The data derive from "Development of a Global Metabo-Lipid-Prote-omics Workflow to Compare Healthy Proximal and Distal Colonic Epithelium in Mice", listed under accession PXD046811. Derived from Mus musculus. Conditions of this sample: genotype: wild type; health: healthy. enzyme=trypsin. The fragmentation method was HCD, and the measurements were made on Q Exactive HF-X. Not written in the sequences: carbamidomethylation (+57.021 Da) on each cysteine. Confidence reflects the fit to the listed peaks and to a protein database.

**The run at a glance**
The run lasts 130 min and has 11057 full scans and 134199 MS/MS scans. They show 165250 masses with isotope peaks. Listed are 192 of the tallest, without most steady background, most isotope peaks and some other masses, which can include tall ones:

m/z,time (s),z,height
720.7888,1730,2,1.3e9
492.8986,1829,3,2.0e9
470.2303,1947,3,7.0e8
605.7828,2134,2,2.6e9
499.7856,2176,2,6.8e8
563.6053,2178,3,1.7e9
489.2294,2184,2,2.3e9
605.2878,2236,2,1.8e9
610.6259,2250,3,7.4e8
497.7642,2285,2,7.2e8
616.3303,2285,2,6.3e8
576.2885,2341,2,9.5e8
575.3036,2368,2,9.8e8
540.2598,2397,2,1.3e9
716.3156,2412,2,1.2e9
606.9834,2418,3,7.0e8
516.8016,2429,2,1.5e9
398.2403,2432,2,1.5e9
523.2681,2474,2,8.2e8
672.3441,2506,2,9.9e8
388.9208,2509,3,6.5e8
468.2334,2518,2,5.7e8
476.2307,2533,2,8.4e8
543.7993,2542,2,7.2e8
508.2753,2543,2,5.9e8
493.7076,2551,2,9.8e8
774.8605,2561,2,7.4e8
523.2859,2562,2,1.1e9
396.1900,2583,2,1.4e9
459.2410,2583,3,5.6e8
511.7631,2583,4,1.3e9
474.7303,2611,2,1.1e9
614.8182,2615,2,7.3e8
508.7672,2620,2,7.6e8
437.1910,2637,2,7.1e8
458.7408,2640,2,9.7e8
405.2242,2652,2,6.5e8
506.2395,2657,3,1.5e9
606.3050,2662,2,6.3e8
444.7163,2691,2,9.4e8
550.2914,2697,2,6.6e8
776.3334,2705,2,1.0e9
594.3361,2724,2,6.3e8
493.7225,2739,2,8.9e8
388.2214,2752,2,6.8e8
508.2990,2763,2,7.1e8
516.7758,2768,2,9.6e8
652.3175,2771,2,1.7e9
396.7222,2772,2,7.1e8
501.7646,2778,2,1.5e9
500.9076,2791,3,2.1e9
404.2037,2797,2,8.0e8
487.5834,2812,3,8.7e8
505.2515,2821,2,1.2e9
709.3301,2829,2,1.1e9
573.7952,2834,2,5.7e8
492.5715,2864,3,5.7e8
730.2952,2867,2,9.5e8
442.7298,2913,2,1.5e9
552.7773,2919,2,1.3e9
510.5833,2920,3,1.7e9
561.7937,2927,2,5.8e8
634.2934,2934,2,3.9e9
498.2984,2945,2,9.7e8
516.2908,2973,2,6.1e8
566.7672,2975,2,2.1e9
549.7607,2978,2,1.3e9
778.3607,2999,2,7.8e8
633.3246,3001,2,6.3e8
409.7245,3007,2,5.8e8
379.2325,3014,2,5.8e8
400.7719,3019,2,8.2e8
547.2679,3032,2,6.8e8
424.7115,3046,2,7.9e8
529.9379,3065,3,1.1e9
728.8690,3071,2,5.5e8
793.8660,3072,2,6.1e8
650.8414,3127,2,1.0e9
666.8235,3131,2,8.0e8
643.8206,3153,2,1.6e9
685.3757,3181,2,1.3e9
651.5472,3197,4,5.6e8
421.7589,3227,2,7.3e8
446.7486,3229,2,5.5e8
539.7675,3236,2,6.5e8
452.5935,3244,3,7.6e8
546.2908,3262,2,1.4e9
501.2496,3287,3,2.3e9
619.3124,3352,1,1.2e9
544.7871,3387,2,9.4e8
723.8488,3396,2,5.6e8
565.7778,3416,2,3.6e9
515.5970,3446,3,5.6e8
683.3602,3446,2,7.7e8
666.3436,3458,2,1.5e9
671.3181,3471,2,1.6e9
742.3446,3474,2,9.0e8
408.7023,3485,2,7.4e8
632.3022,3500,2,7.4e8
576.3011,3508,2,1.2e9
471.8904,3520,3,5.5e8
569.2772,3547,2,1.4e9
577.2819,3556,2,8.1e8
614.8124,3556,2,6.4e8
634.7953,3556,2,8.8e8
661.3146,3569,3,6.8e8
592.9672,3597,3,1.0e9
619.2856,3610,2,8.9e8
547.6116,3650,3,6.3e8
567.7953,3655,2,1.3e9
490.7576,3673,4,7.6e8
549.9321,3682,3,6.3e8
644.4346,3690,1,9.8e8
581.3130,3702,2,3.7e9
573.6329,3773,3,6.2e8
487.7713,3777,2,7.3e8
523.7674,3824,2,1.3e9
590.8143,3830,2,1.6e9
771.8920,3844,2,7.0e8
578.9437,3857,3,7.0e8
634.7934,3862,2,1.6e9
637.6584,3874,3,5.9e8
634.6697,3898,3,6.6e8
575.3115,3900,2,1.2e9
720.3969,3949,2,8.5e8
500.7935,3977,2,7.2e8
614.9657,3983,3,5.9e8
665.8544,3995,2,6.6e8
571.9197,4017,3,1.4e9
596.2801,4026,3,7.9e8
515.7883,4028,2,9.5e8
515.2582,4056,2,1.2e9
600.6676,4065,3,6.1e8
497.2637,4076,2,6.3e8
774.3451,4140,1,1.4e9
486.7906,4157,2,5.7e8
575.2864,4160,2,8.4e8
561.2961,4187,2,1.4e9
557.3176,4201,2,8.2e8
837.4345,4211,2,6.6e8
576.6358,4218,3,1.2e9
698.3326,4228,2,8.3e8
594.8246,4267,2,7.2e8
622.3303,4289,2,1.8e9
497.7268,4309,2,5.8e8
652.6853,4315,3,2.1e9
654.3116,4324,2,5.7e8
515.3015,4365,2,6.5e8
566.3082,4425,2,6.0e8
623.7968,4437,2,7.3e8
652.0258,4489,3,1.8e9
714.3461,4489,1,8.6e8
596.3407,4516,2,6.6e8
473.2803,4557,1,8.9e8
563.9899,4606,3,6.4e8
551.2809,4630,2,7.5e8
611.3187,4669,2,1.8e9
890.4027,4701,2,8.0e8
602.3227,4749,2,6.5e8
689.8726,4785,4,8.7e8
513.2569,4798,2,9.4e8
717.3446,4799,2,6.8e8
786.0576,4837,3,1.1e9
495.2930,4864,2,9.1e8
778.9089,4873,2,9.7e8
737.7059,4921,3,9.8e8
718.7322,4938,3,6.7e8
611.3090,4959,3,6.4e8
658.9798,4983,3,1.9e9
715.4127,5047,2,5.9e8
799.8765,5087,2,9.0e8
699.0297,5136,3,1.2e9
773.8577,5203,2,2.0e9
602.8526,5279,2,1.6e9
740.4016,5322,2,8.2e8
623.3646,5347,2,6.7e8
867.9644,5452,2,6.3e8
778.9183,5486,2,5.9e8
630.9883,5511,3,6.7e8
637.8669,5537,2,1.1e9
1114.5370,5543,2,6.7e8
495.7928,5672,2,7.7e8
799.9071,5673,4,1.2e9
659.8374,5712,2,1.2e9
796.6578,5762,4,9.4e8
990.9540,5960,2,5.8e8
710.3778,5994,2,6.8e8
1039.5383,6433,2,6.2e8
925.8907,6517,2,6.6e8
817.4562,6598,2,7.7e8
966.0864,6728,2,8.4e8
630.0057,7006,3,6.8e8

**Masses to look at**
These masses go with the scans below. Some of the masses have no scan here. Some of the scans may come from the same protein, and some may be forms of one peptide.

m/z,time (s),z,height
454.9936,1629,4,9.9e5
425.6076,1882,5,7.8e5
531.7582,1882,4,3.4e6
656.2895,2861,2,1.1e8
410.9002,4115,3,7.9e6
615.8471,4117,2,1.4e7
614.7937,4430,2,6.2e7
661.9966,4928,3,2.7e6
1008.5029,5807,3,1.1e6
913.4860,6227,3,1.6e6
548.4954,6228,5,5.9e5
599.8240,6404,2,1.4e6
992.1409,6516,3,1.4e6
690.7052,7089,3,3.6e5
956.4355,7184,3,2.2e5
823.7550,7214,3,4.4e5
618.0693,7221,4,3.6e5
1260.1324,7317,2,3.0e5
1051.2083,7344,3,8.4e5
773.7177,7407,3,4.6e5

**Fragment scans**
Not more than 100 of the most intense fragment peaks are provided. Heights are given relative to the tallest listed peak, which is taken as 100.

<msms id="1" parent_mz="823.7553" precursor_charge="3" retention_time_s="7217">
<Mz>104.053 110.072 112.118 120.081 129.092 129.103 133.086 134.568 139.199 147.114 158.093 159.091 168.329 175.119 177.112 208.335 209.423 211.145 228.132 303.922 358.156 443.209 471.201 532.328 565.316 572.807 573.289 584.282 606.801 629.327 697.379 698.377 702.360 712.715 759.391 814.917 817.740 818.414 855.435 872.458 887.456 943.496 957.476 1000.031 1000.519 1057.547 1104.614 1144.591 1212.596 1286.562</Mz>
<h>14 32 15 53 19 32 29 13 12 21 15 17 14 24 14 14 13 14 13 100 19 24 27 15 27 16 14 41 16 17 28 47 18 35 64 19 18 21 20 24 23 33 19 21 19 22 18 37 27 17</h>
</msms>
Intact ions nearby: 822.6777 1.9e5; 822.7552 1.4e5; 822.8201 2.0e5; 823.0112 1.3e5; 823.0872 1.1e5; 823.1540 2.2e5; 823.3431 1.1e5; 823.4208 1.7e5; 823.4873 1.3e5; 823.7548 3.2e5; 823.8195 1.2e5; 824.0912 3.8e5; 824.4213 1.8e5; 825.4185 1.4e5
Proposed peptides: {"AFDHILSAIEDISGQIGHNYLR": "secure"}
From: Sodium/hydrogen exchanger 3 (Slc9a3, G3X939)
Peak labels: 175.119 = y1, 565.316 = y4, 702.360 = y5, 759.391 = y6, 872.458 = y7, 1000.519 = y8, 1057.547 = y9, 1144.591 = y10, 572.807 = y10^2, 629.327 = y11^2, 943.496 = y17^2, 1000.031 = y18^2, 712.715 = y19^3, 471.201 = b4, 584.282 = b5, 697.379 = b6, 855.435 = b8, 1212.596 = b11, 606.801 = b11^2, 158.093 = y1-NH3, 817.740 = parent-H2O^3, 110.072 = imm(H), 120.081 = imm(F)

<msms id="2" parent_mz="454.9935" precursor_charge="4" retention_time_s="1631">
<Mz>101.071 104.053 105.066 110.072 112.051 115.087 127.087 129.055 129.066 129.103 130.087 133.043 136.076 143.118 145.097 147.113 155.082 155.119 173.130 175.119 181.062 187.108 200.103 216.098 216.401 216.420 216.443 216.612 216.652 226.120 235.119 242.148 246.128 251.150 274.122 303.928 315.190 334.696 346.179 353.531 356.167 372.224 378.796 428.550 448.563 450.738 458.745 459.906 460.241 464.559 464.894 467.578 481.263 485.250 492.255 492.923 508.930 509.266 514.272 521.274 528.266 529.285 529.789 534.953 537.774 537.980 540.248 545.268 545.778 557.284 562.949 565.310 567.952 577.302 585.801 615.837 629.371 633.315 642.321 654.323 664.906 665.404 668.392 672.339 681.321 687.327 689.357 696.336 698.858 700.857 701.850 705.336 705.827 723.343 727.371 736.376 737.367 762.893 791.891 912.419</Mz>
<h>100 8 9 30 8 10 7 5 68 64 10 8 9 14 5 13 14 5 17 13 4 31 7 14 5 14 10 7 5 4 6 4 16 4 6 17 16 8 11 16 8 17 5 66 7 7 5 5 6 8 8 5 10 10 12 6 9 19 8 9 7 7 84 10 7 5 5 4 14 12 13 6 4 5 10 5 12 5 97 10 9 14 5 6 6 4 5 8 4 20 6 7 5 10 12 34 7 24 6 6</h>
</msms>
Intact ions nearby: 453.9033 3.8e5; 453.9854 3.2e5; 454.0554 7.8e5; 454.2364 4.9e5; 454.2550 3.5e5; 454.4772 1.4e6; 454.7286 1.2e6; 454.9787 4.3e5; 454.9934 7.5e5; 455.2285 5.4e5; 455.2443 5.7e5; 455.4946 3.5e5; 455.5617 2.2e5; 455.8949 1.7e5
Proposed peptides: {"DVKPHNVMIDHQQKK": "probable"}
From: Casein kinase II subunit alpha' (Csnk2a2, O54833)
Peak labels: 147.113 = y1, 668.392 = y5, 334.696 = y5^2, 514.272 = y8^2, 689.357 = y11^2, 459.906 = y11^3, 492.255 = y12^3, 534.953 = y13^3, 577.302 = b5, 346.179 = b6^2, 129.103 = y1-H2O, 130.087 = y1-NH3, 509.266 = b9-NH3^2, 187.108 = a2, 450.738 = parent-NH3^4, 101.071 = imm(Q), 104.053 = imm(M), 110.072 = imm(H), 460.241 = y11^3 isotope

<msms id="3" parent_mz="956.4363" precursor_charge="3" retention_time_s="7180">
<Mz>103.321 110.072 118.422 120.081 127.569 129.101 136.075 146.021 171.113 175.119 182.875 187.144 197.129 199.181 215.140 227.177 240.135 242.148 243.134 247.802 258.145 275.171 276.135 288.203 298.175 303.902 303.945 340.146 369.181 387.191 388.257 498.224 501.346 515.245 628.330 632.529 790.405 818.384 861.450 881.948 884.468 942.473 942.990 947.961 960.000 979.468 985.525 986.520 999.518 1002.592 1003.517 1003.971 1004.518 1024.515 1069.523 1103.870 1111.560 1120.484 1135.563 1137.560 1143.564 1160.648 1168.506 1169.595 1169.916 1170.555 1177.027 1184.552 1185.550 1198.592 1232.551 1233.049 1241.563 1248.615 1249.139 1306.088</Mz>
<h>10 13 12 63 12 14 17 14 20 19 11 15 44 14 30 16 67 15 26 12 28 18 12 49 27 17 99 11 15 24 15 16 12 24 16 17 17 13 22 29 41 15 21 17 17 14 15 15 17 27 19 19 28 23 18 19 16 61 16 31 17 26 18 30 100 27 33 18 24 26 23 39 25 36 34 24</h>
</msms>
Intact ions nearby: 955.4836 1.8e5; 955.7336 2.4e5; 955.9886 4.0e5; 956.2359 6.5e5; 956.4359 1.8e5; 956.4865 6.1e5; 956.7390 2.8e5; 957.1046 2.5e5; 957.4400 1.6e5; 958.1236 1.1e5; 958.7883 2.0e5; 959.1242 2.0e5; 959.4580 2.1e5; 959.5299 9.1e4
Proposed peptides: {"GSLEQLSEEEMHAEICYAECLLQK": "probable"}
From: Tetratricopeptide repeat protein 39B (Ttc39b, Q8BYY4)
Peak labels: 275.171 = y2, 388.257 = y3, 501.346 = y4, 790.405 = y6, 861.450 = y7, 1024.515 = y8, 1184.552 = y9, 1120.484 = y18^2, 1177.027 = y19^2, 258.145 = b3, 387.191 = b4, 515.245 = b5, 628.330 = b6, 129.101 = y1-H2O, 1168.506 = y19-NH3^2, 1232.551 = y20-NH3^2, 240.135 = b3-H2O, 369.181 = b4-H2O, 498.224 = b5-NH3, 340.146 = MHA internal, 110.072 = imm(H), 136.075 = imm(Y), 1185.550 = y9 isotope, 1233.049 = y20-NH3^2 isotope

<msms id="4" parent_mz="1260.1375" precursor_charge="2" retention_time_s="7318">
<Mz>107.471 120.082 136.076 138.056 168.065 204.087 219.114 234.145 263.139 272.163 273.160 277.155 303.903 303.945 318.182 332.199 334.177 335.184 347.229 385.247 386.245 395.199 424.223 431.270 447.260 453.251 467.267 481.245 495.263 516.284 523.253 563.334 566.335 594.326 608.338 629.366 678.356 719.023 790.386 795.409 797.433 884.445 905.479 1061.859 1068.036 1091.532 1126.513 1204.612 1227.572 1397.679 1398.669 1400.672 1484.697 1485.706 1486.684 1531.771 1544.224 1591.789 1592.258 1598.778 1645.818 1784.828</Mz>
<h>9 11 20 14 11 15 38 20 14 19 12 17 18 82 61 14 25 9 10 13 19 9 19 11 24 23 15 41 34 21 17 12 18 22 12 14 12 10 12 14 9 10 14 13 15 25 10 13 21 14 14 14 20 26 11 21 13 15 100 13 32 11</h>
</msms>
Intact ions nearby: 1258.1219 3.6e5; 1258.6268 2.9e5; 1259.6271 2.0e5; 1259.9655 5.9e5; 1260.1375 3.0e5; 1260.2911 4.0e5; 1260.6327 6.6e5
Proposed peptides: {"TGILMLNMGGPETLGEVQDFLQR": "secure"}
From: Ferrochelatase, mitochondrial (Fech, P22315)
Peak labels: 563.334 = y4, 678.356 = y5, 905.479 = y7, 1091.532 = y9, 1204.612 = y10, 1531.771 = y13, 1645.818 = y15, 1068.036 = y19^2, 272.163 = b3, 385.247 = b4, 516.284 = b5, 629.366 = b6, 120.082 = imm(F)

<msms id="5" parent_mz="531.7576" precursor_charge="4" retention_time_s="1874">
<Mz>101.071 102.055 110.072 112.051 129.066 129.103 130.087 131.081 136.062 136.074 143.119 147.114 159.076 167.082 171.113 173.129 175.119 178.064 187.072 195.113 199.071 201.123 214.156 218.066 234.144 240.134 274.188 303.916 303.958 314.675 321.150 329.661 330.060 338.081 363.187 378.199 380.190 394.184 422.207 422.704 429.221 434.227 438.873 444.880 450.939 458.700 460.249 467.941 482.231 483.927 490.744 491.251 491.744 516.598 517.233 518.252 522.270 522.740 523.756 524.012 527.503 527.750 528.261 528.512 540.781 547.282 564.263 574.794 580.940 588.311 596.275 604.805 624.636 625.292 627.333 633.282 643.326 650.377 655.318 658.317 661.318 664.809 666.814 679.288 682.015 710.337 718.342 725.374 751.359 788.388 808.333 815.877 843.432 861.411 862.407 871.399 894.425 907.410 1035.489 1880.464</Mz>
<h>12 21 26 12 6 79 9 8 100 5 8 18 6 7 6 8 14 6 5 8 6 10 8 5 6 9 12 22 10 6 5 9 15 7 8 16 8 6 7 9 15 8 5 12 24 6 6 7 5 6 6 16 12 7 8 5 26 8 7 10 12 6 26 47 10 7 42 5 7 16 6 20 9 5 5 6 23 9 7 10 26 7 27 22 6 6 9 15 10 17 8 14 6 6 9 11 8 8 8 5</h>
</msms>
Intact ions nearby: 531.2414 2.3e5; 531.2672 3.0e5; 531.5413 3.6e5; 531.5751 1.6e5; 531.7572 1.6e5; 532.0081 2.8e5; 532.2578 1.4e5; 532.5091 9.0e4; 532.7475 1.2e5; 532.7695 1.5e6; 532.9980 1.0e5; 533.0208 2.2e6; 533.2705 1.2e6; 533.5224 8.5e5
Proposed peptides: {"KREEDEEGAVNAAHQGEVR": "secure"}
From: a variant or close relative of Versican core protein (Vcan, Q62059)
Peak labels: 175.119 = y1, 274.188 = y2, 460.249 = y4, 588.311 = y5, 725.374 = y6, 363.187 = y6^2, 434.227 = y8^2, 491.251 = y9^2, 540.781 = y10^2, 604.805 = y12^2, 658.317 = b5, 329.661 = b5^2, 394.184 = b6^2, 458.700 = b7^2, 522.740 = b9^2, 664.809 = b12^2, 861.411 = b16^2, 321.150 = b5-NH3^2, 527.503 = parent-NH3^4, 101.071 = imm(Q), 102.055 = imm(E), 110.072 = imm(H), 527.750 = parent-NH3^4 isotope

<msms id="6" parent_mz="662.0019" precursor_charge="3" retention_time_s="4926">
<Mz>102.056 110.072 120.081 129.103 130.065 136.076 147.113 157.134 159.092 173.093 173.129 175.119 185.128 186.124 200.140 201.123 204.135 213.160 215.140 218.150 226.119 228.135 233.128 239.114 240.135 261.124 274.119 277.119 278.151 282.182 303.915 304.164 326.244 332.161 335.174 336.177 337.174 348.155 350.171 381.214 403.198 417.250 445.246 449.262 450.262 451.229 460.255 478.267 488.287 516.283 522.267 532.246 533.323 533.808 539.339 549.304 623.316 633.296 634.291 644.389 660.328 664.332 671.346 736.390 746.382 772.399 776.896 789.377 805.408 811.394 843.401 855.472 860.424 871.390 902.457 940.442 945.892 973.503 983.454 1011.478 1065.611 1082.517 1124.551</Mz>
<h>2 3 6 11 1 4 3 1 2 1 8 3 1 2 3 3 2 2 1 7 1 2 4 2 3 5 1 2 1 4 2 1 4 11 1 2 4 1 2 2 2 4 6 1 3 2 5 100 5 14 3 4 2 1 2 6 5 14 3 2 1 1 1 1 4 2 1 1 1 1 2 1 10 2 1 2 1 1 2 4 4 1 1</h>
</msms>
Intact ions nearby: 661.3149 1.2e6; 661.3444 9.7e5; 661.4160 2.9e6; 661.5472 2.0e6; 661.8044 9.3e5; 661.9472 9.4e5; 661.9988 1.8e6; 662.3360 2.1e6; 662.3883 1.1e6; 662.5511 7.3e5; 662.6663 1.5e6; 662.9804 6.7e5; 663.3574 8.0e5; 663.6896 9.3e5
Proposed peptides: {"GKYSEVFEAINITNNER": "probable"}
From: Casein kinase II subunit alpha' (Csnk2a2, O54833)
Peak labels: 175.119 = y1, 304.164 = y2, 532.246 = y4, 633.296 = y5, 746.382 = y6, 860.424 = y7, 973.503 = y8, 186.124 = b2, 664.332 = b6, 811.394 = b7, 940.442 = b8, 1011.478 = b9, 1124.551 = b10, 843.401 = y7-NH3, 332.161 = b3-NH3, 348.155 = FEA internal, 102.056 = imm(E), 120.081 = imm(F), 136.076 = imm(Y)

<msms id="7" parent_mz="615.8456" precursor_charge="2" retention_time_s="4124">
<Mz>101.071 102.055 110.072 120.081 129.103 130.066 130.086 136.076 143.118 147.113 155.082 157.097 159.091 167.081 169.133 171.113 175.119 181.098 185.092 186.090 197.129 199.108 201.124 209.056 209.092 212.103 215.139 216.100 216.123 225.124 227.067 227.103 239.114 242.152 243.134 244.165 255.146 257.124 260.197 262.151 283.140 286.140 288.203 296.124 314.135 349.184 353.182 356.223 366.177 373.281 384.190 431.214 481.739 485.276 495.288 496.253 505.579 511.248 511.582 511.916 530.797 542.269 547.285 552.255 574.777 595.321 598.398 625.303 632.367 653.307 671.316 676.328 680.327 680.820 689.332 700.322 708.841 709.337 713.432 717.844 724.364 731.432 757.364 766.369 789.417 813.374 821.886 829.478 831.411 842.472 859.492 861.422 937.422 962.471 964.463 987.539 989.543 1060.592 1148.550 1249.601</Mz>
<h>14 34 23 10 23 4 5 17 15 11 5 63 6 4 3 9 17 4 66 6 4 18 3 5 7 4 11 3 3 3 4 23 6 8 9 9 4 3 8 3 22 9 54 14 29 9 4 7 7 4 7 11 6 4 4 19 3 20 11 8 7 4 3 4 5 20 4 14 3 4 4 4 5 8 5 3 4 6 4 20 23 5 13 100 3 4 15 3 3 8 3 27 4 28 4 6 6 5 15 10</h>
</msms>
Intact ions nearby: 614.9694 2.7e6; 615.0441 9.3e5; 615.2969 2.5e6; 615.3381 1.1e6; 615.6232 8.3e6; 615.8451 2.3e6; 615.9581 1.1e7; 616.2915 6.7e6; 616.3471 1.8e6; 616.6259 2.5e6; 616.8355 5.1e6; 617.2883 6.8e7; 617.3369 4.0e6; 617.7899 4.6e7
Proposed peptides: {"GIAFEDVRVPK": "probable"}
From: Medium-chain specific acyl-CoA dehydrogenase, mitochondrial (Acadm, P45952)
Peak labels: 147.113 = y1, 244.165 = y2, 598.398 = y5, 713.432 = y6, 842.472 = y7, 989.543 = y8, 1060.592 = y9, 530.797 = y9^2, 171.113 = b2, 242.152 = b3, 987.539 = b9, 129.103 = y1-H2O, 130.086 = y1-NH3, 143.118 = a2, 102.055 = imm(E), 120.081 = imm(F)
Likely co-fragmented peptide: SPEPGQTWTHEVFSSR (3+), giving 175.119 = y1, 185.092 = b2, 262.151 = y2, 314.135 = b3, 349.184 = y3, 496.253 = y4, 595.321 = y5, 724.364 = y6, 861.422 = y7, 962.471 = y8, 1148.550 = y9, 1249.601 = y10

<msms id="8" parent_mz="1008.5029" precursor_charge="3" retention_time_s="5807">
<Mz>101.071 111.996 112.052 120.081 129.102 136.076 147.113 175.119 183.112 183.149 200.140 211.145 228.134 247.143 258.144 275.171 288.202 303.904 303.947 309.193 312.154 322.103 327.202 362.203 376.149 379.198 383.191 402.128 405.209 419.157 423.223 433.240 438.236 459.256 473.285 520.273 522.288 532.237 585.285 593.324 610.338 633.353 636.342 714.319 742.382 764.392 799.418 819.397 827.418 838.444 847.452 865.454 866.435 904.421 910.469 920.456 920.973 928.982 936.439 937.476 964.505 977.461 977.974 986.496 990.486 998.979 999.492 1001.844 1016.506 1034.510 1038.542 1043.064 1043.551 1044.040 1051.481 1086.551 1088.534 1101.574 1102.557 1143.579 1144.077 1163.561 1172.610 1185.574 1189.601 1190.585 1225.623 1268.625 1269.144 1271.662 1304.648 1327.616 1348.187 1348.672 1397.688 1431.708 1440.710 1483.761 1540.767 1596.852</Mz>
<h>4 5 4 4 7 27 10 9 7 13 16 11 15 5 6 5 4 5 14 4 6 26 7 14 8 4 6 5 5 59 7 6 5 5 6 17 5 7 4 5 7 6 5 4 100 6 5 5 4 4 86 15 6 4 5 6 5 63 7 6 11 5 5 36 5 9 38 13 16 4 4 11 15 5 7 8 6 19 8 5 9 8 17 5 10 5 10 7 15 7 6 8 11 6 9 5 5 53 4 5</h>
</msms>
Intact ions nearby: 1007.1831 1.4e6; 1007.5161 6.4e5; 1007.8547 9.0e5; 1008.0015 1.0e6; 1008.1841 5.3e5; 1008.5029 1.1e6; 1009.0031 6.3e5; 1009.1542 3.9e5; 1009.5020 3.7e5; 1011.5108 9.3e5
Proposed peptides: not identified

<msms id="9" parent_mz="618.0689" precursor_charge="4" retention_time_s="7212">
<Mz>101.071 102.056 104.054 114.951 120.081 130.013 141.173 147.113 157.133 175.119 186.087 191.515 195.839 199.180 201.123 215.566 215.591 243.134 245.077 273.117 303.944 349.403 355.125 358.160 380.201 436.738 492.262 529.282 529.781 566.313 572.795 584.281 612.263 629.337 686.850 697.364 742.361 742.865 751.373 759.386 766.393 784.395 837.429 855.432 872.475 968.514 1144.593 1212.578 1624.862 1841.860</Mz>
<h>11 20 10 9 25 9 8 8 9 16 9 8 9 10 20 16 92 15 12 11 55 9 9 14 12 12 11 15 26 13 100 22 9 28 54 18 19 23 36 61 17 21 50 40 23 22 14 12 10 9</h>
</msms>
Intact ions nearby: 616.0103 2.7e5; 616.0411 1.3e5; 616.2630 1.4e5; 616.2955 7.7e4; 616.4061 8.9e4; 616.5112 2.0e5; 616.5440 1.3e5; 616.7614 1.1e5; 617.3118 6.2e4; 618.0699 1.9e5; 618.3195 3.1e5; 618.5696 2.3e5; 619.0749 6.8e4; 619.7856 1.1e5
The same neutral mass as scan 1, at another charge and at about the same time. The peaks in common include scan 1's b8, b11, y1, y6, y7, y10, y10^2 and y11^2.
Proposed peptides: {"AFDHILSAIEDISGQIGHNYLR": "secure"}
From: Sodium/hydrogen exchanger 3 (Slc9a3, G3X939)
Peak labels: 175.119 = y1, 759.386 = y6, 380.201 = y6^2, 872.475 = y7, 436.738 = y7^2, 529.282 = y9^2, 1144.593 = y10, 572.795 = y10^2, 629.337 = y11^2, 686.850 = y12^2, 751.373 = y13^2, 584.281 = b5, 697.364 = b6, 784.395 = b7, 855.432 = b8, 968.514 = b9, 1212.578 = b11, 742.361 = y6-NH3, 492.262 = y8-NH3^2, 742.865 = y13-NH3^2, 766.393 = b7-H2O, 837.429 = b8-H2O, 186.087 = GQ internal, 201.123 = LS internal, 243.134 = IE internal, 245.077 = ED internal, 273.117 = SGQ internal, 358.160 = IED internal, 101.071 = imm(Q), 102.056 = imm(E), 120.081 = imm(F)

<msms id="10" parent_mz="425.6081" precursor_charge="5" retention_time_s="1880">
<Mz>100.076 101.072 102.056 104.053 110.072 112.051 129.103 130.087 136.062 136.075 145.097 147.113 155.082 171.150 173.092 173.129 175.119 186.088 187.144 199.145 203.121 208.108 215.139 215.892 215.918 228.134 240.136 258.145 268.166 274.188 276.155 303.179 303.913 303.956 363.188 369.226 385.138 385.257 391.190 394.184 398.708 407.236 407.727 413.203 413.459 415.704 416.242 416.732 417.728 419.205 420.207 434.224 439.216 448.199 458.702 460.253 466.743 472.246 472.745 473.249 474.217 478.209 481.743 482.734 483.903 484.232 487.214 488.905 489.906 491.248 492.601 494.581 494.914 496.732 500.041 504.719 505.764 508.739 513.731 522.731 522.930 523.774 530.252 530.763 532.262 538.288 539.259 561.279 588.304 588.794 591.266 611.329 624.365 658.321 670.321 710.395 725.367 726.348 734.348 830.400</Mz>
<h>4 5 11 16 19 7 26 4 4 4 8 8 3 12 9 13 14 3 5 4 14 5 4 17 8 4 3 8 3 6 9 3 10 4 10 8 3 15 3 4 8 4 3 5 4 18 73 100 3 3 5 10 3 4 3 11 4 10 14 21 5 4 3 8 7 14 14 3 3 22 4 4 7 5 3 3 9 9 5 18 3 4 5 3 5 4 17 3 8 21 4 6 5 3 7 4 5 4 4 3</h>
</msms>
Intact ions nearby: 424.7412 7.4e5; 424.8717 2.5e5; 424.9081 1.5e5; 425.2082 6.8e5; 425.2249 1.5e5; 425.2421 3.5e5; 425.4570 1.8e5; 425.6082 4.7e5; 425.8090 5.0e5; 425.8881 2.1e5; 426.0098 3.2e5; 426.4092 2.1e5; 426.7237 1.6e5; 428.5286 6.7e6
Same neutral mass as scan 5, at another charge and at about the same time. The peaks in common include that scan's y1, y2, y4, y5, y6, y6^2, y8^2 and y9^2.
Proposed peptides: {"KREEDEEGAVNAAHQGEVR": "secure"}
From: a variant or close relative of Versican core protein (Vcan, Q62059)
Peak labels: 175.119 = y1, 274.188 = y2, 460.253 = y4, 588.304 = y5, 725.367 = y6, 363.188 = y6^2, 398.708 = y7^2, 434.224 = y8^2, 491.248 = y9^2, 658.321 = b5, 394.184 = b6^2, 458.702 = b7^2, 487.214 = b8^2, 522.731 = b9^2, 482.734 = y9-NH3^2, 532.262 = y10-NH3^2, 478.209 = b8-H2O^2, 513.731 = b9-H2O^2, 101.072 = imm(Q), 102.056 = imm(E), 110.072 = imm(H)

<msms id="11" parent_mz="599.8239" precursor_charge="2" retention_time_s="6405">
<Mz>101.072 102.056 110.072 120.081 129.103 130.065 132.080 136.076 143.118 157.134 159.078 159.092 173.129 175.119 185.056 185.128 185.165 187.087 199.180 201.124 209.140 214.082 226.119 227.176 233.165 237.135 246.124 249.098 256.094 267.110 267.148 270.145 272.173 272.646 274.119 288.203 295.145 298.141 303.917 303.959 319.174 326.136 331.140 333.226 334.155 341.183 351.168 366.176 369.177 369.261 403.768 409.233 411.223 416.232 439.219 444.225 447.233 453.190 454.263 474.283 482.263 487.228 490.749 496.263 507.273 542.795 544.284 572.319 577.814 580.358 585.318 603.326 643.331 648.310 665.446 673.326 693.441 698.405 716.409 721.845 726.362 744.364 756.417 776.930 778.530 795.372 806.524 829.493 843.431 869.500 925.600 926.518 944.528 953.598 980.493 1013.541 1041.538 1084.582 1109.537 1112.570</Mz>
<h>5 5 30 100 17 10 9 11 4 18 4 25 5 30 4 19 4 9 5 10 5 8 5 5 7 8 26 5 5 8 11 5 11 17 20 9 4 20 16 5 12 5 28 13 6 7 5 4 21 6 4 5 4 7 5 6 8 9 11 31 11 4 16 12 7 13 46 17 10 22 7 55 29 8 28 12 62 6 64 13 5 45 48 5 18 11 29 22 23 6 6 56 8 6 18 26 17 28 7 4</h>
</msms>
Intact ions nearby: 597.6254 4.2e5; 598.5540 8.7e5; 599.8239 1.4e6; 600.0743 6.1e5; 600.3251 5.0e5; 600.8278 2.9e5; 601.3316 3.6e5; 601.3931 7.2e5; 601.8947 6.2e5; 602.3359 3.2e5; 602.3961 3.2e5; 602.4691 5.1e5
Proposed peptides: unknown
Part of the spectrum fits: VLRPGGLLFFWEHVAEPQGSR (4+), giving 175.119 = y1, 319.174 = y3, 369.261 = b3, 447.233 = y4, 544.284 = y5, 580.358 = b6, 673.326 = y6, 693.441 = b7, 744.364 = y7, 806.524 = b8, 843.431 = y8, 953.598 = b9, 980.493 = y9, 1109.537 = y10

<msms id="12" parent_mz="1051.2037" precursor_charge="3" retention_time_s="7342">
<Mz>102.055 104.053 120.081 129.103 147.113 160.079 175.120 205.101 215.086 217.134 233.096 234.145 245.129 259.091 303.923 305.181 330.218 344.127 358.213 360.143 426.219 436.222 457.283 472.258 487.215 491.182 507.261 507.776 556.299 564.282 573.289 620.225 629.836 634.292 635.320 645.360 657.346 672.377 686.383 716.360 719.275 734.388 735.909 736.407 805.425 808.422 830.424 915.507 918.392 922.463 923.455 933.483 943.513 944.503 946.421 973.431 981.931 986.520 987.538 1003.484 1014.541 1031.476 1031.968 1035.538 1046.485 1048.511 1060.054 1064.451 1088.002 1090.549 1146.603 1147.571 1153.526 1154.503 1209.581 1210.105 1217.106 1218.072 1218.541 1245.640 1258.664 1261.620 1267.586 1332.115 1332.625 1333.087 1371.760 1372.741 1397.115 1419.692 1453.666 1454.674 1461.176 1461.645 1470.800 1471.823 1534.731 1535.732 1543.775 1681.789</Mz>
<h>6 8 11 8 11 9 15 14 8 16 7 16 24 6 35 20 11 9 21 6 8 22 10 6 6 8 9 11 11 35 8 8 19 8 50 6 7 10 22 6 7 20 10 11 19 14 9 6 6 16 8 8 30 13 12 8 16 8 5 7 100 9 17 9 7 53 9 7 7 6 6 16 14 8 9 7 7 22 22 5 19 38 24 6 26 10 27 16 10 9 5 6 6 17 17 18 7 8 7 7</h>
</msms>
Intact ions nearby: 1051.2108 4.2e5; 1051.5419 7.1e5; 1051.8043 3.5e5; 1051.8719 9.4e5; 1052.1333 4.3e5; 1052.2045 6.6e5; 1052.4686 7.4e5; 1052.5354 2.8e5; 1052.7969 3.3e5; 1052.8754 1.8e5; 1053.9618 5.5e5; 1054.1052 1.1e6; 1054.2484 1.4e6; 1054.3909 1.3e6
Proposed peptides: {"RVSMELGGLAPFIVFDSANVDQAVAGAMASK": "secure"}
From: Succinate-semialdehyde dehydrogenase, mitochondrial (Aldh5a1, Q8BWF0)
Peak labels: 147.113 = y1, 234.145 = y2, 305.181 = y3, 436.222 = y4, 507.261 = y5, 564.282 = y6, 635.320 = y7, 734.388 = y8, 805.425 = y9, 933.483 = y10, 1048.511 = y11, 1147.571 = y12, 1261.620 = y13, 1419.692 = y15, 1534.731 = y16, 1681.789 = y17, 830.424 = b8, 943.513 = b9, 472.258 = b9^2, 1014.541 = b10, 507.776 = b10^2, 556.299 = b11^2, 1258.664 = b12, 629.836 = b12^2, 1371.760 = b13, 686.383 = b13^2, 1470.800 = b14, 735.909 = b14^2, 129.103 = y1-H2O, 245.129 = y5-H2O^2, 1031.476 = y11-NH3, 1210.105 = y25-NH3^2, 915.507 = a9, 358.213 = PFI internal, 457.283 = PFIV internal, 102.055 = imm(E), 104.053 = imm(M), 120.081 = imm(F), 736.407 = b14^2 isotope, 1535.732 = y16 isotope

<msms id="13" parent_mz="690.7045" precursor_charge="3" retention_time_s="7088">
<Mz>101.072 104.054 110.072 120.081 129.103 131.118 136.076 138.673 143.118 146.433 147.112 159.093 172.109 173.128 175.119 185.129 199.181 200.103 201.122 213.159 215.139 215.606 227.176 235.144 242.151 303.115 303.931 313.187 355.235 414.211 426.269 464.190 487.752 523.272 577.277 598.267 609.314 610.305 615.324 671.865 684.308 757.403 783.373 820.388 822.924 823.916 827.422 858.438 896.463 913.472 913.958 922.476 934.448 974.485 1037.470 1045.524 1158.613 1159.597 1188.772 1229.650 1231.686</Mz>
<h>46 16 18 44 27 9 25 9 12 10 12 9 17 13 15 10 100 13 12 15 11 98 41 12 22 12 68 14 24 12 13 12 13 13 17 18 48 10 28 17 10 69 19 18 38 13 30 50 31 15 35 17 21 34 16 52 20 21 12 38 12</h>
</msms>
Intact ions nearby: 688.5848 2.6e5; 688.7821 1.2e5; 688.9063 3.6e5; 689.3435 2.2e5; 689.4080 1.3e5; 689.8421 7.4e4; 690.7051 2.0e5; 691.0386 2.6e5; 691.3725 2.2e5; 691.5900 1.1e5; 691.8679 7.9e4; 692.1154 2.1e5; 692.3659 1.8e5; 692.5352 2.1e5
Proposed peptides: {"ILQAMGNIALAFHLLCER": "secure"}
From: Actin-histidine N-methyltransferase (Setd3, Q91WC0)
Peak labels: 175.119 = y1, 464.190 = y3, 577.277 = y4, 827.422 = y6, 414.211 = y6^2, 974.485 = y7, 487.752 = y7^2, 1045.524 = y8, 523.272 = y8^2, 1158.613 = y9, 1229.650 = y10, 615.324 = y10^2, 671.865 = y11^2, 757.403 = y13^2, 822.924 = y14^2, 858.438 = y15^2, 922.476 = y16^2, 227.176 = b2, 355.235 = b3, 426.269 = b4, 913.472 = y16-H2O^2, 913.958 = y16-NH3^2, 199.181 = a2, 172.109 = QA-CO internal, 185.129 = IA internal, 200.103 = QA internal, 242.151 = LQ internal, 303.115 = MGN internal, 313.187 = LQA internal, 101.072 = imm(Q), 104.054 = imm(M), 110.072 = imm(H), 120.081 = imm(F)

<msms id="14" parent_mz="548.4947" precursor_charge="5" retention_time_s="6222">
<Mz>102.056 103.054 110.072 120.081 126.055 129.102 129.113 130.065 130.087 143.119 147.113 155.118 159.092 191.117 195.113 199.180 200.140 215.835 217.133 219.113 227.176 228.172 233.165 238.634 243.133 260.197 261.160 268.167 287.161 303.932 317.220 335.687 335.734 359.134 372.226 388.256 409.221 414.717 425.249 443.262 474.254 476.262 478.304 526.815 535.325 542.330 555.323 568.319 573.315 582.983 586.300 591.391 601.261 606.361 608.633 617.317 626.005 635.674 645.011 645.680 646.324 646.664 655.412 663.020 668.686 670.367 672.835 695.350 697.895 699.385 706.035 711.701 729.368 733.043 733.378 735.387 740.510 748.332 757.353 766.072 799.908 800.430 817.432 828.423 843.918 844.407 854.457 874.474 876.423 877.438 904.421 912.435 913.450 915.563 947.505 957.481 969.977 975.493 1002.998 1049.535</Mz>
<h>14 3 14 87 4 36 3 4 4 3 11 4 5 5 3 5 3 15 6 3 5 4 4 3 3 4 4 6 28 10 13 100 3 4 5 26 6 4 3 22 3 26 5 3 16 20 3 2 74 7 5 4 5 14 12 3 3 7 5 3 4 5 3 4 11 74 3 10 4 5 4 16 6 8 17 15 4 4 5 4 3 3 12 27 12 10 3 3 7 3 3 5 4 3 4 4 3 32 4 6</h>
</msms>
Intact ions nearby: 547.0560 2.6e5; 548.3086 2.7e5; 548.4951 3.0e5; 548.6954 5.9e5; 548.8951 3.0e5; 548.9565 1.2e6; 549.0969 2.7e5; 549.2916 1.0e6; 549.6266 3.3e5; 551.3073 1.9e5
Proposed peptides: {"KATAAVIFLHGLGDTGHGWAEAFAGIK": "secure"}
From: Acyl-protein thioesterase 1 (Lypla1, P97823)
Peak labels: 147.113 = y1, 260.197 = y2, 317.220 = y3, 388.256 = y4, 535.325 = y5, 268.167 = y5^2, 606.361 = y6, 1049.535 = y10, 672.835 = y13^2, 843.918 = y17^2, 912.435 = y18^2, 608.633 = y18^3, 646.324 = y19^3, 695.350 = y20^3, 733.043 = y21^3, 766.072 = y22^3, 200.140 = b2, 372.226 = b4, 443.262 = b5, 542.330 = b6, 655.412 = b7, 915.563 = b9, 526.815 = b10^2, 555.323 = b11^2, 697.895 = b14^2, 582.983 = b18^3, 645.011 = b19^3, 668.686 = b20^3, 711.701 = b21^3, 735.387 = b22^3, 129.102 = y1-H2O, 130.087 = y1-NH3, 975.493 = y9-NH3, 425.249 = b5-H2O, 102.056 = imm(E), 110.072 = imm(H), 120.081 = imm(F), 159.092 = imm(W), 646.664 = y19^3 isotope, 733.378 = y21^3 isotope
Likely co-fragmented peptide: VKWGDIEFPPPFGR (3+), giving 228.172 = b2, 476.262 = y4, 573.315 = y5, 586.300 = b5, 670.367 = y6, 699.385 = b6, 817.432 = y7, 828.423 = b7

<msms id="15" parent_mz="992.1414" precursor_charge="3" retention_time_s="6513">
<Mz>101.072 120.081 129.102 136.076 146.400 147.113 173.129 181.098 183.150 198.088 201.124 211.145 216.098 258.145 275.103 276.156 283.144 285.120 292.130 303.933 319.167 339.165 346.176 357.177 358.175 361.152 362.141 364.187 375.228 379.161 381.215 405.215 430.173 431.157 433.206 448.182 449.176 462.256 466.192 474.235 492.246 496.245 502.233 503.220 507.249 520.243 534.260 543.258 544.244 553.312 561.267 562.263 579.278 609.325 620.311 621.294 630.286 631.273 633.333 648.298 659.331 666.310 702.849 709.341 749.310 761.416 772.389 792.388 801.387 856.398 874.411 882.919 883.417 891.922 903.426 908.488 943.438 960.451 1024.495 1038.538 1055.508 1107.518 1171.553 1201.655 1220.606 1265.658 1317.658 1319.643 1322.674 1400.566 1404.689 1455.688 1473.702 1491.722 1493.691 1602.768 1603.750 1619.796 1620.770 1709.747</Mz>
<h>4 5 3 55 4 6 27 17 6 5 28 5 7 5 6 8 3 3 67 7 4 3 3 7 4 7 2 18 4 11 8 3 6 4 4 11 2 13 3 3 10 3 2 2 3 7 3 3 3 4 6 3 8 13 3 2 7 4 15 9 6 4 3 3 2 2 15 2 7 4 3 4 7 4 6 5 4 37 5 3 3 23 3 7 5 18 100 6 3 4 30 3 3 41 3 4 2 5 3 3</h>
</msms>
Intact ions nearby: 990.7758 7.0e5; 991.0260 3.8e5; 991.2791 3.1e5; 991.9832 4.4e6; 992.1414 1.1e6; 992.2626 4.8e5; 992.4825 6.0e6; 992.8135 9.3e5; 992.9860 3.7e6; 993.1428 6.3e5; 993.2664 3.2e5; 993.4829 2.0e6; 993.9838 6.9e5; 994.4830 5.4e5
Proposed peptides: {"DISVLQCHGDCDPLVPLM(+15.99)FGSLTVER": "uncertain"}
From: Acyl-protein thioesterase 1 (Lypla1, P97823), if the peptide is right
Peak labels: 761.416 = y7, 381.215 = y7^2, 908.488 = y8, 1055.508 = y9, 1265.658 = y11, 633.333 = y11^2, 1400.566 = b12, 749.310 = b13^2, 1709.747 = b15, 960.451 = b17^2, 1107.518 = b19^2, 1201.655 = y11-CH4SO, 201.124 = a2, 101.072 = imm(Q), 120.081 = imm(F)
Likely co-fragmented peptide: SIYQSSPLFGMYFSVEK (2+), giving 147.113 = y1, 276.156 = y2, 364.187 = b3, 462.256 = y4, 492.246 = b4, 579.278 = b5, 609.325 = y5, 666.310 = b6, 772.389 = y6, 903.426 = y7, 1220.606 = y10, 1317.658 = y11, 1404.689 = y12, 1491.722 = y13

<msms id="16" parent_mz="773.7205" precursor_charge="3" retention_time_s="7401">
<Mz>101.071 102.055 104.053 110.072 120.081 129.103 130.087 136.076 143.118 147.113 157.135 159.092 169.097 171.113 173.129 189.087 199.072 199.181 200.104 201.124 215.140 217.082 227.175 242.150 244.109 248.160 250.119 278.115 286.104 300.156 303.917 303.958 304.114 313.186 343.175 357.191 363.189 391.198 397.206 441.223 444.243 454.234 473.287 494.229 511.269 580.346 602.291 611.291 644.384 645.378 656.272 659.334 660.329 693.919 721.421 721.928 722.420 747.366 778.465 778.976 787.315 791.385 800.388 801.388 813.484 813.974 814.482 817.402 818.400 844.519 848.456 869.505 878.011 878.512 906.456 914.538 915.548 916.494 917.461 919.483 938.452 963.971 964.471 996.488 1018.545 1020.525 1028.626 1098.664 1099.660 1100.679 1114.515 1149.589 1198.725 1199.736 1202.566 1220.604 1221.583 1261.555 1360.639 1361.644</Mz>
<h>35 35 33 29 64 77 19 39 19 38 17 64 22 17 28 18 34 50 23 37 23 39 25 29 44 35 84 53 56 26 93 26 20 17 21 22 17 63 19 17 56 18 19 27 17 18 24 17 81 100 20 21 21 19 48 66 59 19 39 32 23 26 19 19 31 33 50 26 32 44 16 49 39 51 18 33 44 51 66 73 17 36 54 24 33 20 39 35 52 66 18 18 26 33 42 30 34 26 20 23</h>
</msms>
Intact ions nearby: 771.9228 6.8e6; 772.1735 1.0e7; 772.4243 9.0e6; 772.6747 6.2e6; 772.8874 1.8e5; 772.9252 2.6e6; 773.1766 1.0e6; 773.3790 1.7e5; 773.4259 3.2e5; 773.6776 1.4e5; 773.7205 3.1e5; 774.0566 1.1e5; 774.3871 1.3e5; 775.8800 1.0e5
Proposed peptides: {"KSEVPPDSMQAMVAQLLSEMK": "probable"}
From: MTOR-associated protein MEAK7 (Meak7, Q8K0P3)
Peak labels: 147.113 = y1, 494.229 = y4, 848.456 = y7, 919.483 = y8, 1018.545 = y9, 1149.589 = y10, 938.452 = y17^2, 444.243 = b4, 800.388 = b15^2, 129.103 = y1-H2O, 130.087 = y1-NH3, 791.385 = b15-H2O^2, 101.071 = imm(Q), 102.055 = imm(E), 104.053 = imm(M)

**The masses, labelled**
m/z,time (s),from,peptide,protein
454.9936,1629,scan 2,DVKPHNVMIDHQQKK,Csnk2a2
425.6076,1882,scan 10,KREEDEEGAVNAAHQGEVR,a variant or close relative of Vcan
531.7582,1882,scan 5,KREEDEEGAVNAAHQGEVR,a variant or close relative of Vcan
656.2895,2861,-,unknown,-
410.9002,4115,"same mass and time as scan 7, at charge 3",GIAFEDVRVPK,Acadm
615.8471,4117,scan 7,GIAFEDVRVPK,Acadm
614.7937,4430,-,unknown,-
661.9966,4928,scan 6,GKYSEVFEAINITNNER,Csnk2a2
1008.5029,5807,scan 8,unknown,-
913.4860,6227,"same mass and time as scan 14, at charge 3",KATAAVIFLHGLGDTGHGWAEAFAGIK,Lypla1
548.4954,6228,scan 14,KATAAVIFLHGLGDTGHGWAEAFAGIK,Lypla1
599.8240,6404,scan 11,unknown,-
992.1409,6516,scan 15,DISVLQCHGDCDPLVPLM(+15.99)FGSLTVER (uncertain),"Lypla1, if the peptide is right"
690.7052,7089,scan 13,ILQAMGNIALAFHLLCER,Setd3
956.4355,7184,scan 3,GSLEQLSEEEMHAEICYAECLLQK,Ttc39b
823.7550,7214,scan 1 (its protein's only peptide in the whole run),AFDHILSAIEDISGQIGHNYLR,Slc9a3 (rests on one peptide)
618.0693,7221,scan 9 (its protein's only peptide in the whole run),AFDHILSAIEDISGQIGHNYLR,Slc9a3 (rests on one peptide)
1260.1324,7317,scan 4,TGILMLNMGGPETLGEVQDFLQR,Fech
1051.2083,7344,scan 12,RVSMELGGLAPFIVFDSANVDQAVAGAMASK,Aldh5a1
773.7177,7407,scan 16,KSEVPPDSMQAMVAQLLSEMK,Meak7

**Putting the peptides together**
- Scans 2 and 6: 2 peptides of Casein kinase II subunit alpha' (Csnk2a2, O54833). These scans cover residues 49-65 and 157-171 of its 350 residues.